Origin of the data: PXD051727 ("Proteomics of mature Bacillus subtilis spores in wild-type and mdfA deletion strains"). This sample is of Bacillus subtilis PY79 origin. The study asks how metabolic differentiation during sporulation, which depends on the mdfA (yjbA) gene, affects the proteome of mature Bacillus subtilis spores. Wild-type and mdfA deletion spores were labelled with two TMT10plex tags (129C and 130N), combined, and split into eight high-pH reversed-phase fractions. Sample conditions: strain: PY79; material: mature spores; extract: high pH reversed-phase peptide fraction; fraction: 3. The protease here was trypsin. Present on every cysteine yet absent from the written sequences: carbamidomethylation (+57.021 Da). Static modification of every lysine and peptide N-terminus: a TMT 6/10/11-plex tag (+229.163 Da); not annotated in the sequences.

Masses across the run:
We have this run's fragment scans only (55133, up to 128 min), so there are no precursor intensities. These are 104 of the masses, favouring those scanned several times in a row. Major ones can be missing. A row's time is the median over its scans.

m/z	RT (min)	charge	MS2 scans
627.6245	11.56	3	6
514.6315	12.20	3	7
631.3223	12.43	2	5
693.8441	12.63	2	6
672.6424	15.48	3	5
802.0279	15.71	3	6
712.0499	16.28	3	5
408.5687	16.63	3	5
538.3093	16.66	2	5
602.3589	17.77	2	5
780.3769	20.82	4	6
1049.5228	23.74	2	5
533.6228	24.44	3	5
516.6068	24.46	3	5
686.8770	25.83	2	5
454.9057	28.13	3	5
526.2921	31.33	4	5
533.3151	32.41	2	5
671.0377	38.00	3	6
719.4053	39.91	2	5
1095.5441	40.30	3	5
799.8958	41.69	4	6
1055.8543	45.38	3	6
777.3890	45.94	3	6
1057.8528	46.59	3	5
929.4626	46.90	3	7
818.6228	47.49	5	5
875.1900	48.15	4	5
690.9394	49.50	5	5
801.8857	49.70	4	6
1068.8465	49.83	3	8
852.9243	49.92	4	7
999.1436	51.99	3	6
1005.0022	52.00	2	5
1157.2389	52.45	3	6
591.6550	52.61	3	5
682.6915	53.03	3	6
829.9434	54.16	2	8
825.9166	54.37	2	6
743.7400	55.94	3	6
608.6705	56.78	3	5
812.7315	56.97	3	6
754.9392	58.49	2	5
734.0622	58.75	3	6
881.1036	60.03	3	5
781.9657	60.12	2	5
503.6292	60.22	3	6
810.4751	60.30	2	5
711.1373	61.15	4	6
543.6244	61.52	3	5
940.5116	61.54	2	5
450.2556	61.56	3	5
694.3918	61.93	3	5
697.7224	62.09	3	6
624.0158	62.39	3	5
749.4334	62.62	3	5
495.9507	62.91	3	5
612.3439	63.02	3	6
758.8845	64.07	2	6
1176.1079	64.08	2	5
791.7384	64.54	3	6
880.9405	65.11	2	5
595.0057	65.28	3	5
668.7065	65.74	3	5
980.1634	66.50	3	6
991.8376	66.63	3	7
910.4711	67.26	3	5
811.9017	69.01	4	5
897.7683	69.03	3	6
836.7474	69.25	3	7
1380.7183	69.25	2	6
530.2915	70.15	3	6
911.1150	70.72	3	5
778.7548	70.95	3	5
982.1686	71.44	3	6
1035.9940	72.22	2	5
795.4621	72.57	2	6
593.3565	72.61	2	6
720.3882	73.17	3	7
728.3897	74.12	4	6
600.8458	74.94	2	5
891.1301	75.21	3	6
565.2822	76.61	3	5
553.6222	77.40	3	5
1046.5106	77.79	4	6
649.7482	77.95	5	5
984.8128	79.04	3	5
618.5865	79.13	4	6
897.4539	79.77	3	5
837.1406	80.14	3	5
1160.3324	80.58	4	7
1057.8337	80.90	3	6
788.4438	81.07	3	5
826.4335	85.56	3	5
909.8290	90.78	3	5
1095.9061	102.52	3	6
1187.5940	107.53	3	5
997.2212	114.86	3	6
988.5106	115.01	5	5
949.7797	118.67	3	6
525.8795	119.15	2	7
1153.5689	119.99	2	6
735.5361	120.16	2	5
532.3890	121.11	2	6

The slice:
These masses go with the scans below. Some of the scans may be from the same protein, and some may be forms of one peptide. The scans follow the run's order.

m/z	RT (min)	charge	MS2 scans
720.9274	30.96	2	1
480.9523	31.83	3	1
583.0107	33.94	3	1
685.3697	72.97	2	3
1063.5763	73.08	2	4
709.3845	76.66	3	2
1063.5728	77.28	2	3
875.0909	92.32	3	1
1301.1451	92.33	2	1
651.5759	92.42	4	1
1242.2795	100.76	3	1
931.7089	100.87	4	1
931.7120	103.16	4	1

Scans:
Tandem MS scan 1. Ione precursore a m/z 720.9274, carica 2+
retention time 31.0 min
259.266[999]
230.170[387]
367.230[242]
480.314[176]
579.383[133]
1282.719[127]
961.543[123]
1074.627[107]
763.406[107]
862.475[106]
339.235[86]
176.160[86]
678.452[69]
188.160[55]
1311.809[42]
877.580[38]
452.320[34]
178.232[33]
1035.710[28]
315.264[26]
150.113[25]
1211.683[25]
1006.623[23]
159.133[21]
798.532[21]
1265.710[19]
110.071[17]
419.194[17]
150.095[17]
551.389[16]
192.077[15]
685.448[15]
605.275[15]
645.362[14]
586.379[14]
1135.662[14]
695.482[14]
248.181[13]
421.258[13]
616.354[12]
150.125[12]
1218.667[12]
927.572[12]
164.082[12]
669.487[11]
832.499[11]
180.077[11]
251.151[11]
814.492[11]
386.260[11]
Peaks accounted for:
- 230.170: intact tag
- 367.230: b1
- 480.314: b2
- 579.383: b3
- 961.543: y6
- 1074.627: y7
- 763.406: y4
- 862.475: y5
- 339.235: a1
- 678.452: b4
- 452.320: a2
- 1035.710: b5
- 110.071: immonium H
- 551.389: a3
- 685.448: internal VVKE
- 586.379: internal VKE
- 616.354: internal KEE
- 669.487: internal IVVK
Peptide candidates: {"HIVVKEEE": "99%"}
Protein: Small ribosomal subunit protein bS6 (rpsF, P21468)

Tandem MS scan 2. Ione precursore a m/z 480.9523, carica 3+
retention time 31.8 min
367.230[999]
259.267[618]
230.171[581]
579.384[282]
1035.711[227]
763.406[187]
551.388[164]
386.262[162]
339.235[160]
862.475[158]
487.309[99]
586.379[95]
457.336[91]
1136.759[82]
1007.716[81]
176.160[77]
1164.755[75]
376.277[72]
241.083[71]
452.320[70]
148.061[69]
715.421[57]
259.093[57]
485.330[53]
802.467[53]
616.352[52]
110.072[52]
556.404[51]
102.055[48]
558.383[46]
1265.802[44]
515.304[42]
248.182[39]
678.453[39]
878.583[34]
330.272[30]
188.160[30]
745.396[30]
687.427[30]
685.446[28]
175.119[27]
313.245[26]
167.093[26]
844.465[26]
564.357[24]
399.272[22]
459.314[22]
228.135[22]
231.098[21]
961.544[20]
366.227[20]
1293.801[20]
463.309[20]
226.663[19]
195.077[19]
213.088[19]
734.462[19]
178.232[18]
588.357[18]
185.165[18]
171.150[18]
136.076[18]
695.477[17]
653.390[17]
The same neutral mass as scan 1, in a different charge state. Recurring here: that scan's b1, b3, b4, b5, y4, y5 and y6.
Peaks accounted for:
- 367.230: b1
- 230.171: intact tag
- 579.384: b3
- 1035.711: b5
- 763.406: y4
- 551.388: a3
- 339.235: a1
- 862.475: y5
- 487.309: internal KE
- 586.379: internal VKE
- 457.336: internal VK
- 1136.759: a6
- 1007.716: a5
- 1164.755: b6
- 452.320: a2
- 148.061: y1
- 715.421: internal VKEE
- 259.093: y2-H2O
- 616.352: internal KEE
- 110.072: immonium H
- 556.404: internal VVK
- 102.055: immonium E
- 1265.802: a7
- 678.453: b4
- 745.396: y4-H2O
- 685.446: internal VVKE
- 844.465: y5-H2O
- 459.314: internal KE-CO
- 961.544: y6
- 1293.801: b7
Peptide candidates: {"HIVVKEEE": "99%"}
Protein: Small ribosomal subunit protein bS6 (rpsF, P21468)

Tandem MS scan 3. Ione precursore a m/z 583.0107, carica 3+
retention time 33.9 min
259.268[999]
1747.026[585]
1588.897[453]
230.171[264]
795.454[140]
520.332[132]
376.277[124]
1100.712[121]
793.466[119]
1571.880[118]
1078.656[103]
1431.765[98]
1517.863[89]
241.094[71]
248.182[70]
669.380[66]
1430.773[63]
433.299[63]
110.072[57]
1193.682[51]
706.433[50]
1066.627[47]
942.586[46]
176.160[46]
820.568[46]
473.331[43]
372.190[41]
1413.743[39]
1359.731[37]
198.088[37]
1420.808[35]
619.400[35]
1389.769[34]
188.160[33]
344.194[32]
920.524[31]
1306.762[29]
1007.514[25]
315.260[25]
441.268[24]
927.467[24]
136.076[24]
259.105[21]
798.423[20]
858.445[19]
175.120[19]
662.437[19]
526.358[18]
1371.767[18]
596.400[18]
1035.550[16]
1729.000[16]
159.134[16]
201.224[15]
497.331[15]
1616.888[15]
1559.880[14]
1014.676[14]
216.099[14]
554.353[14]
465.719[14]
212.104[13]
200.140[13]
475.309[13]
Peaks accounted for:
- 1747.026: p
- 230.171: intact tag
- 376.277: y1
- 1078.656: y5
- 669.380: b4
- 1193.682: y6
- 820.568: y3
- 1420.808: y8
- 1306.762: y7
- 441.268: b2
- 927.467: b6
- 798.423: b5
- 526.358: a3
- 1371.767: b8
- 554.353: b3
- 475.309: y4++
Peptide candidates: {"PNIDEESKK": "90%"}
Protein: Small ribosomal subunit protein bS6 (rpsF, P21468)

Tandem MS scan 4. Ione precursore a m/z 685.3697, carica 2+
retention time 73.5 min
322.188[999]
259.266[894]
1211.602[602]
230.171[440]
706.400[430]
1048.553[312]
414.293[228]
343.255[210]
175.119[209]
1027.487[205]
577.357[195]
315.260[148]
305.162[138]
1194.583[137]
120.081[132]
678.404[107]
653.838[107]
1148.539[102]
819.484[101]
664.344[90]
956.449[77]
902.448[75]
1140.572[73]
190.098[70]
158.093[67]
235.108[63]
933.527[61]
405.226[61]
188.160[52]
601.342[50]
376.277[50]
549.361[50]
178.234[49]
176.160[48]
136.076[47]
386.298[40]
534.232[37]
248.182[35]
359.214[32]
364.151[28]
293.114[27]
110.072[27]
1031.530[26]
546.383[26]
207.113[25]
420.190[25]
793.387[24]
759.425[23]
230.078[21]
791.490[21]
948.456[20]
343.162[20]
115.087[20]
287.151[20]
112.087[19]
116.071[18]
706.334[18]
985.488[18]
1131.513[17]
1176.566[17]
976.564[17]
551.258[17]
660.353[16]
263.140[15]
Peaks accounted for:
- 322.188: y2
- 230.171: intact tag
- 706.400: b4
- 1048.553: b7
- 414.293: b2
- 343.255: b1
- 175.119: y1
- 1027.487: y8
- 577.357: b3
- 315.260: a1
- 305.162: y2-NH3
- 120.081: immonium F
- 678.404: a4
- 819.484: b5
- 664.344: y5
- 956.449: y7
- 158.093: y1-NH3
- 235.108: internal AY
- 933.527: b6
- 549.361: a3
- 136.076: immonium Y
- 386.298: a2
- 534.232: y4-NH3
- 364.151: internal AYE
- 293.114: internal YE
- 1031.530: b7-NH3
- 207.113: internal AY-CO
- 420.190: y3-NH3
- 793.387: y6
- 230.078: internal ND
- 791.490: a5
- 343.162: internal IND
- 112.087: immonium R-NH3
- 551.258: y4
Peptide candidates: {"LAYEINDFR": "99%"}
Protein: Small ribosomal subunit protein bS6 (rpsF, P21468)

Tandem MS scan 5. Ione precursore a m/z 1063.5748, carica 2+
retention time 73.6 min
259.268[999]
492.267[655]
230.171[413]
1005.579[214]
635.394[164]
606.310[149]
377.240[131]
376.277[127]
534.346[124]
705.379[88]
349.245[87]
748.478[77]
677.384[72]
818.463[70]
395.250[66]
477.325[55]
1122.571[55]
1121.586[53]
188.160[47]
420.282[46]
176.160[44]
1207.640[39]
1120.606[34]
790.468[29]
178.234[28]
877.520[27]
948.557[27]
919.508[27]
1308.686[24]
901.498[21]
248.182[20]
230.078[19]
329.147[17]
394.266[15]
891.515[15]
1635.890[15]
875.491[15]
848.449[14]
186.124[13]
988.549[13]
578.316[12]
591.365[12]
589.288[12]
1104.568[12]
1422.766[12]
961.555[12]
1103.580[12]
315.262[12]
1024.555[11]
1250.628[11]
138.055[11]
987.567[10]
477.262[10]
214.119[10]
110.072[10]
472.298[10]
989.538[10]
Peaks accounted for:
- 492.267: b2
- 230.171: intact tag
- 1005.579: y8
- 635.394: y4
- 606.310: b3
- 377.240: b1
- 376.277: y1
- 534.346: y3
- 705.379: b4
- 349.245: a1
- 748.478: y5
- 677.384: a4
- 818.463: b5
- 477.325: y2
- 1207.640: y10
- 1120.606: y9
- 790.468: a5
- 877.520: y6
- 948.557: y7
- 919.508: b6
- 1308.686: y11
- 901.498: b6-H2O
- 230.078: internal N(deam)N
- 329.147: internal N(deam)NV
- 891.515: a6
- 186.124: internal NV-CO
- 578.316: a3
- 589.288: b3-NH3
- 1103.580: y9-NH3
- 987.567: y8-H2O
- 214.119: internal NV
Peptide candidates: {"FN(deam)NVLTSN(deam)GAEITGTK": "98%"}
Protein: Small ribosomal subunit protein bS6 (rpsF, P21468)

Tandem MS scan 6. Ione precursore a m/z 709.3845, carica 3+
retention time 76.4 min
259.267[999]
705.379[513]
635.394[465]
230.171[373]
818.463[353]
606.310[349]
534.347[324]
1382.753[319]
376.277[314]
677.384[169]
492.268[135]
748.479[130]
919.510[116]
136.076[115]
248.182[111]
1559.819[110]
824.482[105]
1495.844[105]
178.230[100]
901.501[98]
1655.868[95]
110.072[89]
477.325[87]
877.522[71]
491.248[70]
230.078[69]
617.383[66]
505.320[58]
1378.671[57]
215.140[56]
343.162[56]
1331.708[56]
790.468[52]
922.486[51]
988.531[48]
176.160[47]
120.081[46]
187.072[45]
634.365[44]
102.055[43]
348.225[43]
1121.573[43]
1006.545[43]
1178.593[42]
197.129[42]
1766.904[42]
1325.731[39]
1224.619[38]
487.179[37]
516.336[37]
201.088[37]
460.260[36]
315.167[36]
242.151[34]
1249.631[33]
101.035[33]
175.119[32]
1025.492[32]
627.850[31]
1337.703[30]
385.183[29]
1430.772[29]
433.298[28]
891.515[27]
The same neutral mass as scan 5, in a different charge state, but 3 min later. Recurring here: that scan's b5, b6, y1, y2, y3, y4, y5 and y6.
Peaks accounted for:
- 705.379: b4
- 635.394: y4
- 230.171: intact tag
- 818.463: b5
- 606.310: b3
- 534.347: y3
- 376.277: y1
- 677.384: a4
- 492.268: b2
- 748.479: y5
- 919.510: b6
- 901.501: b6-H2O
- 477.325: y2
- 877.522: y6
- 230.078: internal N(deam)N
- 617.383: y4-H2O
- 1378.671: b11
- 215.140: internal LT
- 790.468: a5
- 988.531: b7-H2O
- 120.081: immonium F
- 102.055: immonium E
- 1121.573: b8
- 1006.545: b7
- 1178.593: b9
- 197.129: internal LT-H2O
- 516.336: y3-H2O
- 201.088: internal AE
- 1249.631: b10
- 891.515: a6
Peptide candidates: {"FN(deam)NVLTSN(deam)GAEITGTK": "95%"}
Protein: Small ribosomal subunit protein bS6 (rpsF, P21468)

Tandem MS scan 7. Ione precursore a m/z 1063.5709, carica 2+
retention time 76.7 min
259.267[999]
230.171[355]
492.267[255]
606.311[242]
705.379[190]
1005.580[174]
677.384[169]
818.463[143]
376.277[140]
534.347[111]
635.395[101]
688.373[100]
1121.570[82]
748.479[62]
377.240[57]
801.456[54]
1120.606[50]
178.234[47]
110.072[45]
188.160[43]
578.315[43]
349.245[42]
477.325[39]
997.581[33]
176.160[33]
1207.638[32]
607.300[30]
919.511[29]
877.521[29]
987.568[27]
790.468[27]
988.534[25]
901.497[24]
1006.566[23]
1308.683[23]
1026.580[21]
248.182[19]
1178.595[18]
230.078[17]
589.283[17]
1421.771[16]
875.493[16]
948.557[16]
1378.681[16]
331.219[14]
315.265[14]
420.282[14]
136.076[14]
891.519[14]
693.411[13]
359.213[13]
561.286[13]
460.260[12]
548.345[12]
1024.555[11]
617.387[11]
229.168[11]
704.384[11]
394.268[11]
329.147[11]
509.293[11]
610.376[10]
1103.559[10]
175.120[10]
Same neutral mass as scan 6, in a different charge state and at about the same time. The peaks in common include scan 6's b9, b11, y1, y2, y3, y4, y5 and y6.
Peaks accounted for:
- 230.171: intact tag
- 492.267: b2
- 606.311: b3
- 705.379: b4
- 1005.580: y8
- 677.384: a4
- 818.463: b5
- 376.277: y1
- 534.347: y3
- 635.395: y4
- 1121.570: b8
- 748.479: y5
- 377.240: b1
- 1120.606: y9
- 578.315: a3
- 349.245: a1
- 477.325: y2
- 1207.638: y10
- 919.511: b6
- 877.521: y6
- 987.568: y8-H2O
- 790.468: a5
- 988.534: b7-H2O
- 901.497: b6-H2O
- 1308.683: y11
- 1178.595: b9
- 230.078: internal N(deam)N
- 589.283: b3-NH3
- 1421.771: y12
- 948.557: y7
- 1378.681: b11
- 891.519: a6
- 617.387: y4-H2O
- 329.147: internal N(deam)NV
- 1103.559: b8-H2O
Peptide candidates: {"FN(deam)NVLTSN(deam)GAEITGTK": "98%"}
Protein: Small ribosomal subunit protein bS6 (rpsF, P21468)

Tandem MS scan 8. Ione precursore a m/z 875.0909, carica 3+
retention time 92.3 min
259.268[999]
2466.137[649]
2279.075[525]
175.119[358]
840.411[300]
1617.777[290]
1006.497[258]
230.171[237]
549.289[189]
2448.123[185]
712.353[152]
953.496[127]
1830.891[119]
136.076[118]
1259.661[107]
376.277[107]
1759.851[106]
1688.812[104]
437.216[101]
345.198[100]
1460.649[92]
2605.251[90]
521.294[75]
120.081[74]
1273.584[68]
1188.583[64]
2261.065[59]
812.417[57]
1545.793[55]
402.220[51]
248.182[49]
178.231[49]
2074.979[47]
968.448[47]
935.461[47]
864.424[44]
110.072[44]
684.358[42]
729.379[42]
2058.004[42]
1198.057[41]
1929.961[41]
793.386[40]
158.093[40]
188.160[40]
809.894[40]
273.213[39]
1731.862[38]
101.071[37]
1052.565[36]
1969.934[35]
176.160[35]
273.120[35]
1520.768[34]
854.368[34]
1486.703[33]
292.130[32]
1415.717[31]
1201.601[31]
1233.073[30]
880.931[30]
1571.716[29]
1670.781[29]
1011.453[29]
Peaks accounted for: no assignments
Peptide candidates: none found

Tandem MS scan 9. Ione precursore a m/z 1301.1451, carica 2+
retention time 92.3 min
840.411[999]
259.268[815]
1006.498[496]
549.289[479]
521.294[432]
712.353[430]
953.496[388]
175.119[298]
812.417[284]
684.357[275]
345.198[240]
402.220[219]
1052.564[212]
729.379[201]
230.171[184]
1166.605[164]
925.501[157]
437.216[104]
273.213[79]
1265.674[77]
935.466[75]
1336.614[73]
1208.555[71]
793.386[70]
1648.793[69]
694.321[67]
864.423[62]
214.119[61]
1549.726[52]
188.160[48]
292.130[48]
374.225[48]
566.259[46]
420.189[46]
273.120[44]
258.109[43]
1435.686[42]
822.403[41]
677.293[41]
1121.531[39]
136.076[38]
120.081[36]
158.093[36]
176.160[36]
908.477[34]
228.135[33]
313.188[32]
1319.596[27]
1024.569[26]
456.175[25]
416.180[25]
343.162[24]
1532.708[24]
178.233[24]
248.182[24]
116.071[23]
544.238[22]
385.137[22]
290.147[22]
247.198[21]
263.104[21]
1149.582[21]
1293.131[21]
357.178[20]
Peaks accounted for:
- 840.411: b5
- 1006.498: y9
- 549.289: b3
- 521.294: a3
- 712.353: b4
- 953.496: b6
- 175.119: y1
- 812.417: a5
- 684.357: a4
- 345.198: b1
- 402.220: b2
- 1052.564: b7
- 230.171: intact tag
- 1166.605: b8
- 925.501: a6
- 437.216: y3
- 1265.674: b9
- 935.466: y8
- 1336.614: y12
- 1208.555: y11
- 793.386: y6
- 1648.793: y15
- 694.321: y5
- 864.423: y7
- 214.119: internal VN
- 1549.726: y14
- 292.130: internal YQ
- 374.225: a2
- 566.259: y4
- 420.189: y3-NH3
- 273.120: y2-NH3
- 258.109: internal QE
- 1435.686: y13
- 822.403: b5-H2O
- 677.293: y5-NH3
- 1121.531: y10
- 136.076: immonium Y
- 120.081: immonium F
- 158.093: y1-NH3
- 228.135: internal VQ
- 313.188: internal VNV
- 1319.596: y12-NH3
- 1024.569: a7
- 1532.708: y14-NH3
- 290.147: y2
- 263.104: internal FD
- 1149.582: b8-NH3
- 357.178: internal VQE
Peptide candidates: {"DGFYQIVNVQSDAAAVQEFDR": "99%"}
Protein: Small ribosomal subunit protein bS6 (rpsF, P21468)

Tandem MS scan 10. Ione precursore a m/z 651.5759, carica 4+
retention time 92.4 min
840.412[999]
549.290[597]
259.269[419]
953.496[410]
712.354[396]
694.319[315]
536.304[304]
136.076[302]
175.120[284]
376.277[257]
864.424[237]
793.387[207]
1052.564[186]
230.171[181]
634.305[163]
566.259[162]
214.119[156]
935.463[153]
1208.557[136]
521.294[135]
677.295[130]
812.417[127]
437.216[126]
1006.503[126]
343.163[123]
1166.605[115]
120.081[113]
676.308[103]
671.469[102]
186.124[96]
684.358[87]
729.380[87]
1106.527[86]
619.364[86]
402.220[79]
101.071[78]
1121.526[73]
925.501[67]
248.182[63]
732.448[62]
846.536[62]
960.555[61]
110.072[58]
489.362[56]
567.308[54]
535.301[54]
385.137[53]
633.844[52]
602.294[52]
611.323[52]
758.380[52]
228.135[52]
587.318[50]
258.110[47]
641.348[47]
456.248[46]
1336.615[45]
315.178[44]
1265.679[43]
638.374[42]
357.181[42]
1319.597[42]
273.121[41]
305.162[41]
Peaks accounted for:
- 840.412: b5
- 549.290: b3
- 953.496: b6
- 712.354: b4
- 694.319: y5
- 136.076: immonium Y
- 175.120: y1
- 864.424: y7
- 793.387: y6
- 1052.564: b7
- 230.171: intact tag
- 566.259: y4
- 214.119: internal VN
- 935.463: y8
- 1208.557: y11
- 521.294: a3
- 677.295: y5-NH3
- 812.417: a5
- 437.216: y3
- 1006.503: y9
- 1166.605: b8
- 120.081: immonium F
- 676.308: y5-H2O
- 186.124: internal VN-CO
- 684.358: a4
- 402.220: b2
- 101.071: immonium Q
- 1121.526: y10
- 925.501: a6
- 228.135: internal VQ
- 258.110: internal QE
- 1336.615: y12
- 1265.679: b9
- 357.181: internal VQE
- 1319.597: y12-NH3
- 273.121: y2-NH3
Peptide candidates: {"DGFYQIVNVQSDAAAVQEFDR at M+2": "99%"}
Protein: Small ribosomal subunit protein bS6 (rpsF, P21468)

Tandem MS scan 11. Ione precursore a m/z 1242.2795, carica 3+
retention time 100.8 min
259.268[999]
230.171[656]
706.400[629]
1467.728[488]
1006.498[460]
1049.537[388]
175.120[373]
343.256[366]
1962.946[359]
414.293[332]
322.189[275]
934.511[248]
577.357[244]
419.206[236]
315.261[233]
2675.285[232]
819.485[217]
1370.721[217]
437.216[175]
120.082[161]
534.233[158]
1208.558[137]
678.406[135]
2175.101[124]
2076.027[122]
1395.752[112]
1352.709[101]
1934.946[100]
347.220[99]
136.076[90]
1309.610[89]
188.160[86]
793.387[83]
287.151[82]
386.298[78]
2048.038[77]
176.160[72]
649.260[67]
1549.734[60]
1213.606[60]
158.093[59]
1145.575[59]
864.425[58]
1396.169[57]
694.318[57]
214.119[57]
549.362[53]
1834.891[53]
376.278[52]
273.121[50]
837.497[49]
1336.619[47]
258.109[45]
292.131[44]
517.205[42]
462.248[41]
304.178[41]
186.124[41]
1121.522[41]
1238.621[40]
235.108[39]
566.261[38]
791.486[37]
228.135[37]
Peaks accounted for:
- 230.171: intact tag
- 706.400: b4
- 1467.728: b10
- 1006.498: y9
- 1049.537: b7
- 175.120: y1
- 343.256: b1
- 1962.946: b14
- 414.293: b2
- 934.511: b6
- 577.357: b3
- 419.206: y3-H2O
- 315.261: a1
- 2675.285: y23
- 819.485: b5
- 437.216: y3
- 120.082: immonium F
- 534.233: internal N(deam)DFR
- 1208.558: y11
- 678.406: a4
- 2175.101: b16
- 2076.027: b15
- 1352.709: b9
- 1934.946: a14
- 136.076: immonium Y
- 793.387: y6
- 386.298: a2
- 2048.038: a15
- 1549.734: y14
- 158.093: y1-NH3
- 864.425: y7
- 694.318: y5
- 214.119: internal VN
- 549.362: a3
- 1834.891: b13
- 273.121: y2-NH3
- 1336.619: y12
- 258.109: internal QE
- 292.131: internal YQ
- 304.178: internal FR
- 186.124: internal VN-CO
- 1121.522: y10
- 235.108: internal AY
- 566.261: y4
- 791.486: a5
- 228.135: internal VQ
Peptide candidates: {"LAYEIN(deam)DFRDGFYQIVNVQSDAAAVQEFDR at M+1": "90%"}
Protein: Small ribosomal subunit protein bS6 (rpsF, P21468)

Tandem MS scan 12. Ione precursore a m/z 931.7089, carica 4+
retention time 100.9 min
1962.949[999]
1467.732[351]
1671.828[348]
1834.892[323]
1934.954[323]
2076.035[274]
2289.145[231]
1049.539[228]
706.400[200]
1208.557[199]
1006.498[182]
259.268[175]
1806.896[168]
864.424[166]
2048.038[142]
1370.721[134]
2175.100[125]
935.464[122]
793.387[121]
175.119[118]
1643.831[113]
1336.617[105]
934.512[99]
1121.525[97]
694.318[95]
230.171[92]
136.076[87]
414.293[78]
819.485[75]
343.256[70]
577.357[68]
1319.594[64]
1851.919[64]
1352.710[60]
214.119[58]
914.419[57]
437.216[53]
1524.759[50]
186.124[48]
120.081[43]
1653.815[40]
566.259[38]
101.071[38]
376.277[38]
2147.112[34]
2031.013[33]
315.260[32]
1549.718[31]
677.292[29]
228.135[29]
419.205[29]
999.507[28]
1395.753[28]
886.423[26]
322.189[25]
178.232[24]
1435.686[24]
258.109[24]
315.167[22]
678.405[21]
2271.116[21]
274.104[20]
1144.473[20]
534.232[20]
Against scan 9, this peptide measures about 1122.53 Da heavier. Shared peaks include that scan's y7, y8, y9, y10, y11, y12, y13 and y14. Moved by the same mass: scan 9's b1 to 1467.732 (b10 here), b2 to 1524.759 (b11 here), b3 to 1671.828 (b12 here), b4 to 1834.892 (b13 here), b5 to 1962.949 (b14 here).
Peaks accounted for:
- 1962.949: b14
- 1467.732: b10
- 1671.828: b12
- 1834.892: b13
- 1934.954: a14
- 2076.035: b15
- 2289.145: b17
- 1049.539: b7
- 706.400: b4
- 1208.557: y11
- 1006.498: y9
- 1806.896: a13
- 864.424: y7
- 2048.038: a15
- 2175.100: b16
- 935.464: y8
- 793.387: y6
- 175.119: y1
- 1643.831: a12
- 1336.617: y12
- 934.512: b6
- 1121.525: y10
- 694.318: y5
- 230.171: intact tag
- 136.076: immonium Y
- 414.293: b2
- 819.485: b5
- 343.256: b1
- 577.357: b3
- 1319.594: y12-NH3
- 1352.710: b9
- 214.119: internal VN
- 437.216: y3
- 1524.759: b11
- 186.124: internal VN-CO
- 120.081: immonium F
- 1653.815: b12-H2O
- 566.259: y4
- 101.071: immonium Q
- 2147.112: a16
- 315.260: a1
- 1549.718: y14
- 677.292: y5-NH3
- 228.135: internal VQ
- 419.205: y3-H2O
- 1435.686: y13
- 258.109: internal QE
- 315.167: internal VQS
- 678.405: a4
- 274.104: internal SDA
- 534.232: internal N(deam)DFR
Peptide candidates: {"LAYEIN(deam)DFRDGFYQIVNVQSDAAAVQEFDR": "99%"}
Protein: Small ribosomal subunit protein bS6 (rpsF, P21468)

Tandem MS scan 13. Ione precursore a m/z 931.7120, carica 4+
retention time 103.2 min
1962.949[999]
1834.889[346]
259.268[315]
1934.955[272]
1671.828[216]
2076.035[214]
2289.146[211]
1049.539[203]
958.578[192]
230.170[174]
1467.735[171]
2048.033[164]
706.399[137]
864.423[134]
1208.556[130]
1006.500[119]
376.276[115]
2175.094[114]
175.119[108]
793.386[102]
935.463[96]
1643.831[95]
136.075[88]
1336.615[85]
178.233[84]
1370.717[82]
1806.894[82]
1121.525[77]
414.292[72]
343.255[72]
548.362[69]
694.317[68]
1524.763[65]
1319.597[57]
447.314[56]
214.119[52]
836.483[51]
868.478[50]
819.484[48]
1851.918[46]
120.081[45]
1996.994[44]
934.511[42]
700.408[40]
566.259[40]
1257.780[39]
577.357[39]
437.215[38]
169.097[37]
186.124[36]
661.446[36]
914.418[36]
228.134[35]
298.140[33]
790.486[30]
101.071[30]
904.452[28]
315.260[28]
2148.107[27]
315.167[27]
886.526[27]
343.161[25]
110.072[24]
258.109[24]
The same precursor as scan 12, but 2 min later. Shared peaks include scan 12's y5, y6, y7, y8, y9, y10, y11 and y12.
Peaks accounted for:
- 1962.949: b14
- 1834.889: b13
- 1934.955: a14
- 1671.828: b12
- 2076.035: b15
- 2289.146: b17
- 1049.539: b7
- 230.170: intact tag
- 1467.735: b10
- 2048.033: a15
- 706.399: b4
- 864.423: y7
- 1208.556: y11
- 1006.500: y9
- 2175.094: b16
- 175.119: y1
- 793.386: y6
- 935.463: y8
- 1643.831: a12
- 136.075: immonium Y
- 1336.615: y12
- 1806.894: a13
- 1121.525: y10
- 414.292: b2
- 343.255: b1
- 694.317: y5
- 1524.763: b11
- 1319.597: y12-NH3
- 214.119: internal VN
- 819.484: b5
- 120.081: immonium F
- 934.511: b6
- 566.259: y4
- 577.357: b3
- 437.215: y3
- 186.124: internal VN-CO
- 228.134: internal VQ
- 101.071: immonium Q
- 315.260: a1
- 315.167: internal VQS
- 258.109: internal QE
Peptide candidates: {"LAYEIN(deam)DFRDGFYQIVNVQSDAAAVQEFDR": "99%"}
Protein: Small ribosomal subunit protein bS6 (rpsF, P21468)

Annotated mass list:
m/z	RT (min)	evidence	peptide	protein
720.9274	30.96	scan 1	HIVVKEEE	rpsF
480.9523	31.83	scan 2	HIVVKEEE	rpsF
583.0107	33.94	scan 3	PNIDEESKK	rpsF
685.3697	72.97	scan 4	LAYEINDFR	rpsF
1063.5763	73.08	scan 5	FN(deam)NVLTSN(deam)GAEITGTK	rpsF
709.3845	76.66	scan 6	FN(deam)NVLTSN(deam)GAEITGTK	rpsF
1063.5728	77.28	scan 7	FN(deam)NVLTSN(deam)GAEITGTK	rpsF
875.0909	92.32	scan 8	unknown	-
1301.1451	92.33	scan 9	DGFYQIVNVQSDAAAVQEFDR	rpsF
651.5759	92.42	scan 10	DGFYQIVNVQSDAAAVQEFDR at M+2	rpsF
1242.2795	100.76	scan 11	LAYEIN(deam)DFRDGFYQIVNVQSDAAAVQEFDR at M+1	rpsF
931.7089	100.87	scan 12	LAYEIN(deam)DFRDGFYQIVNVQSDAAAVQEFDR	rpsF
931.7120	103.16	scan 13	LAYEIN(deam)DFRDGFYQIVNVQSDAAAVQEFDR	rpsF

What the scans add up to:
- Scans 1, 2, 3, 4, 5, 6, 7, 9, 10, 11, 12 and 13: 6 peptides of Small ribosomal subunit protein bS6 (rpsF, P21468). These scans cover residues 12-20, 26-41, 48-77 and 88-95 of its 95 residues.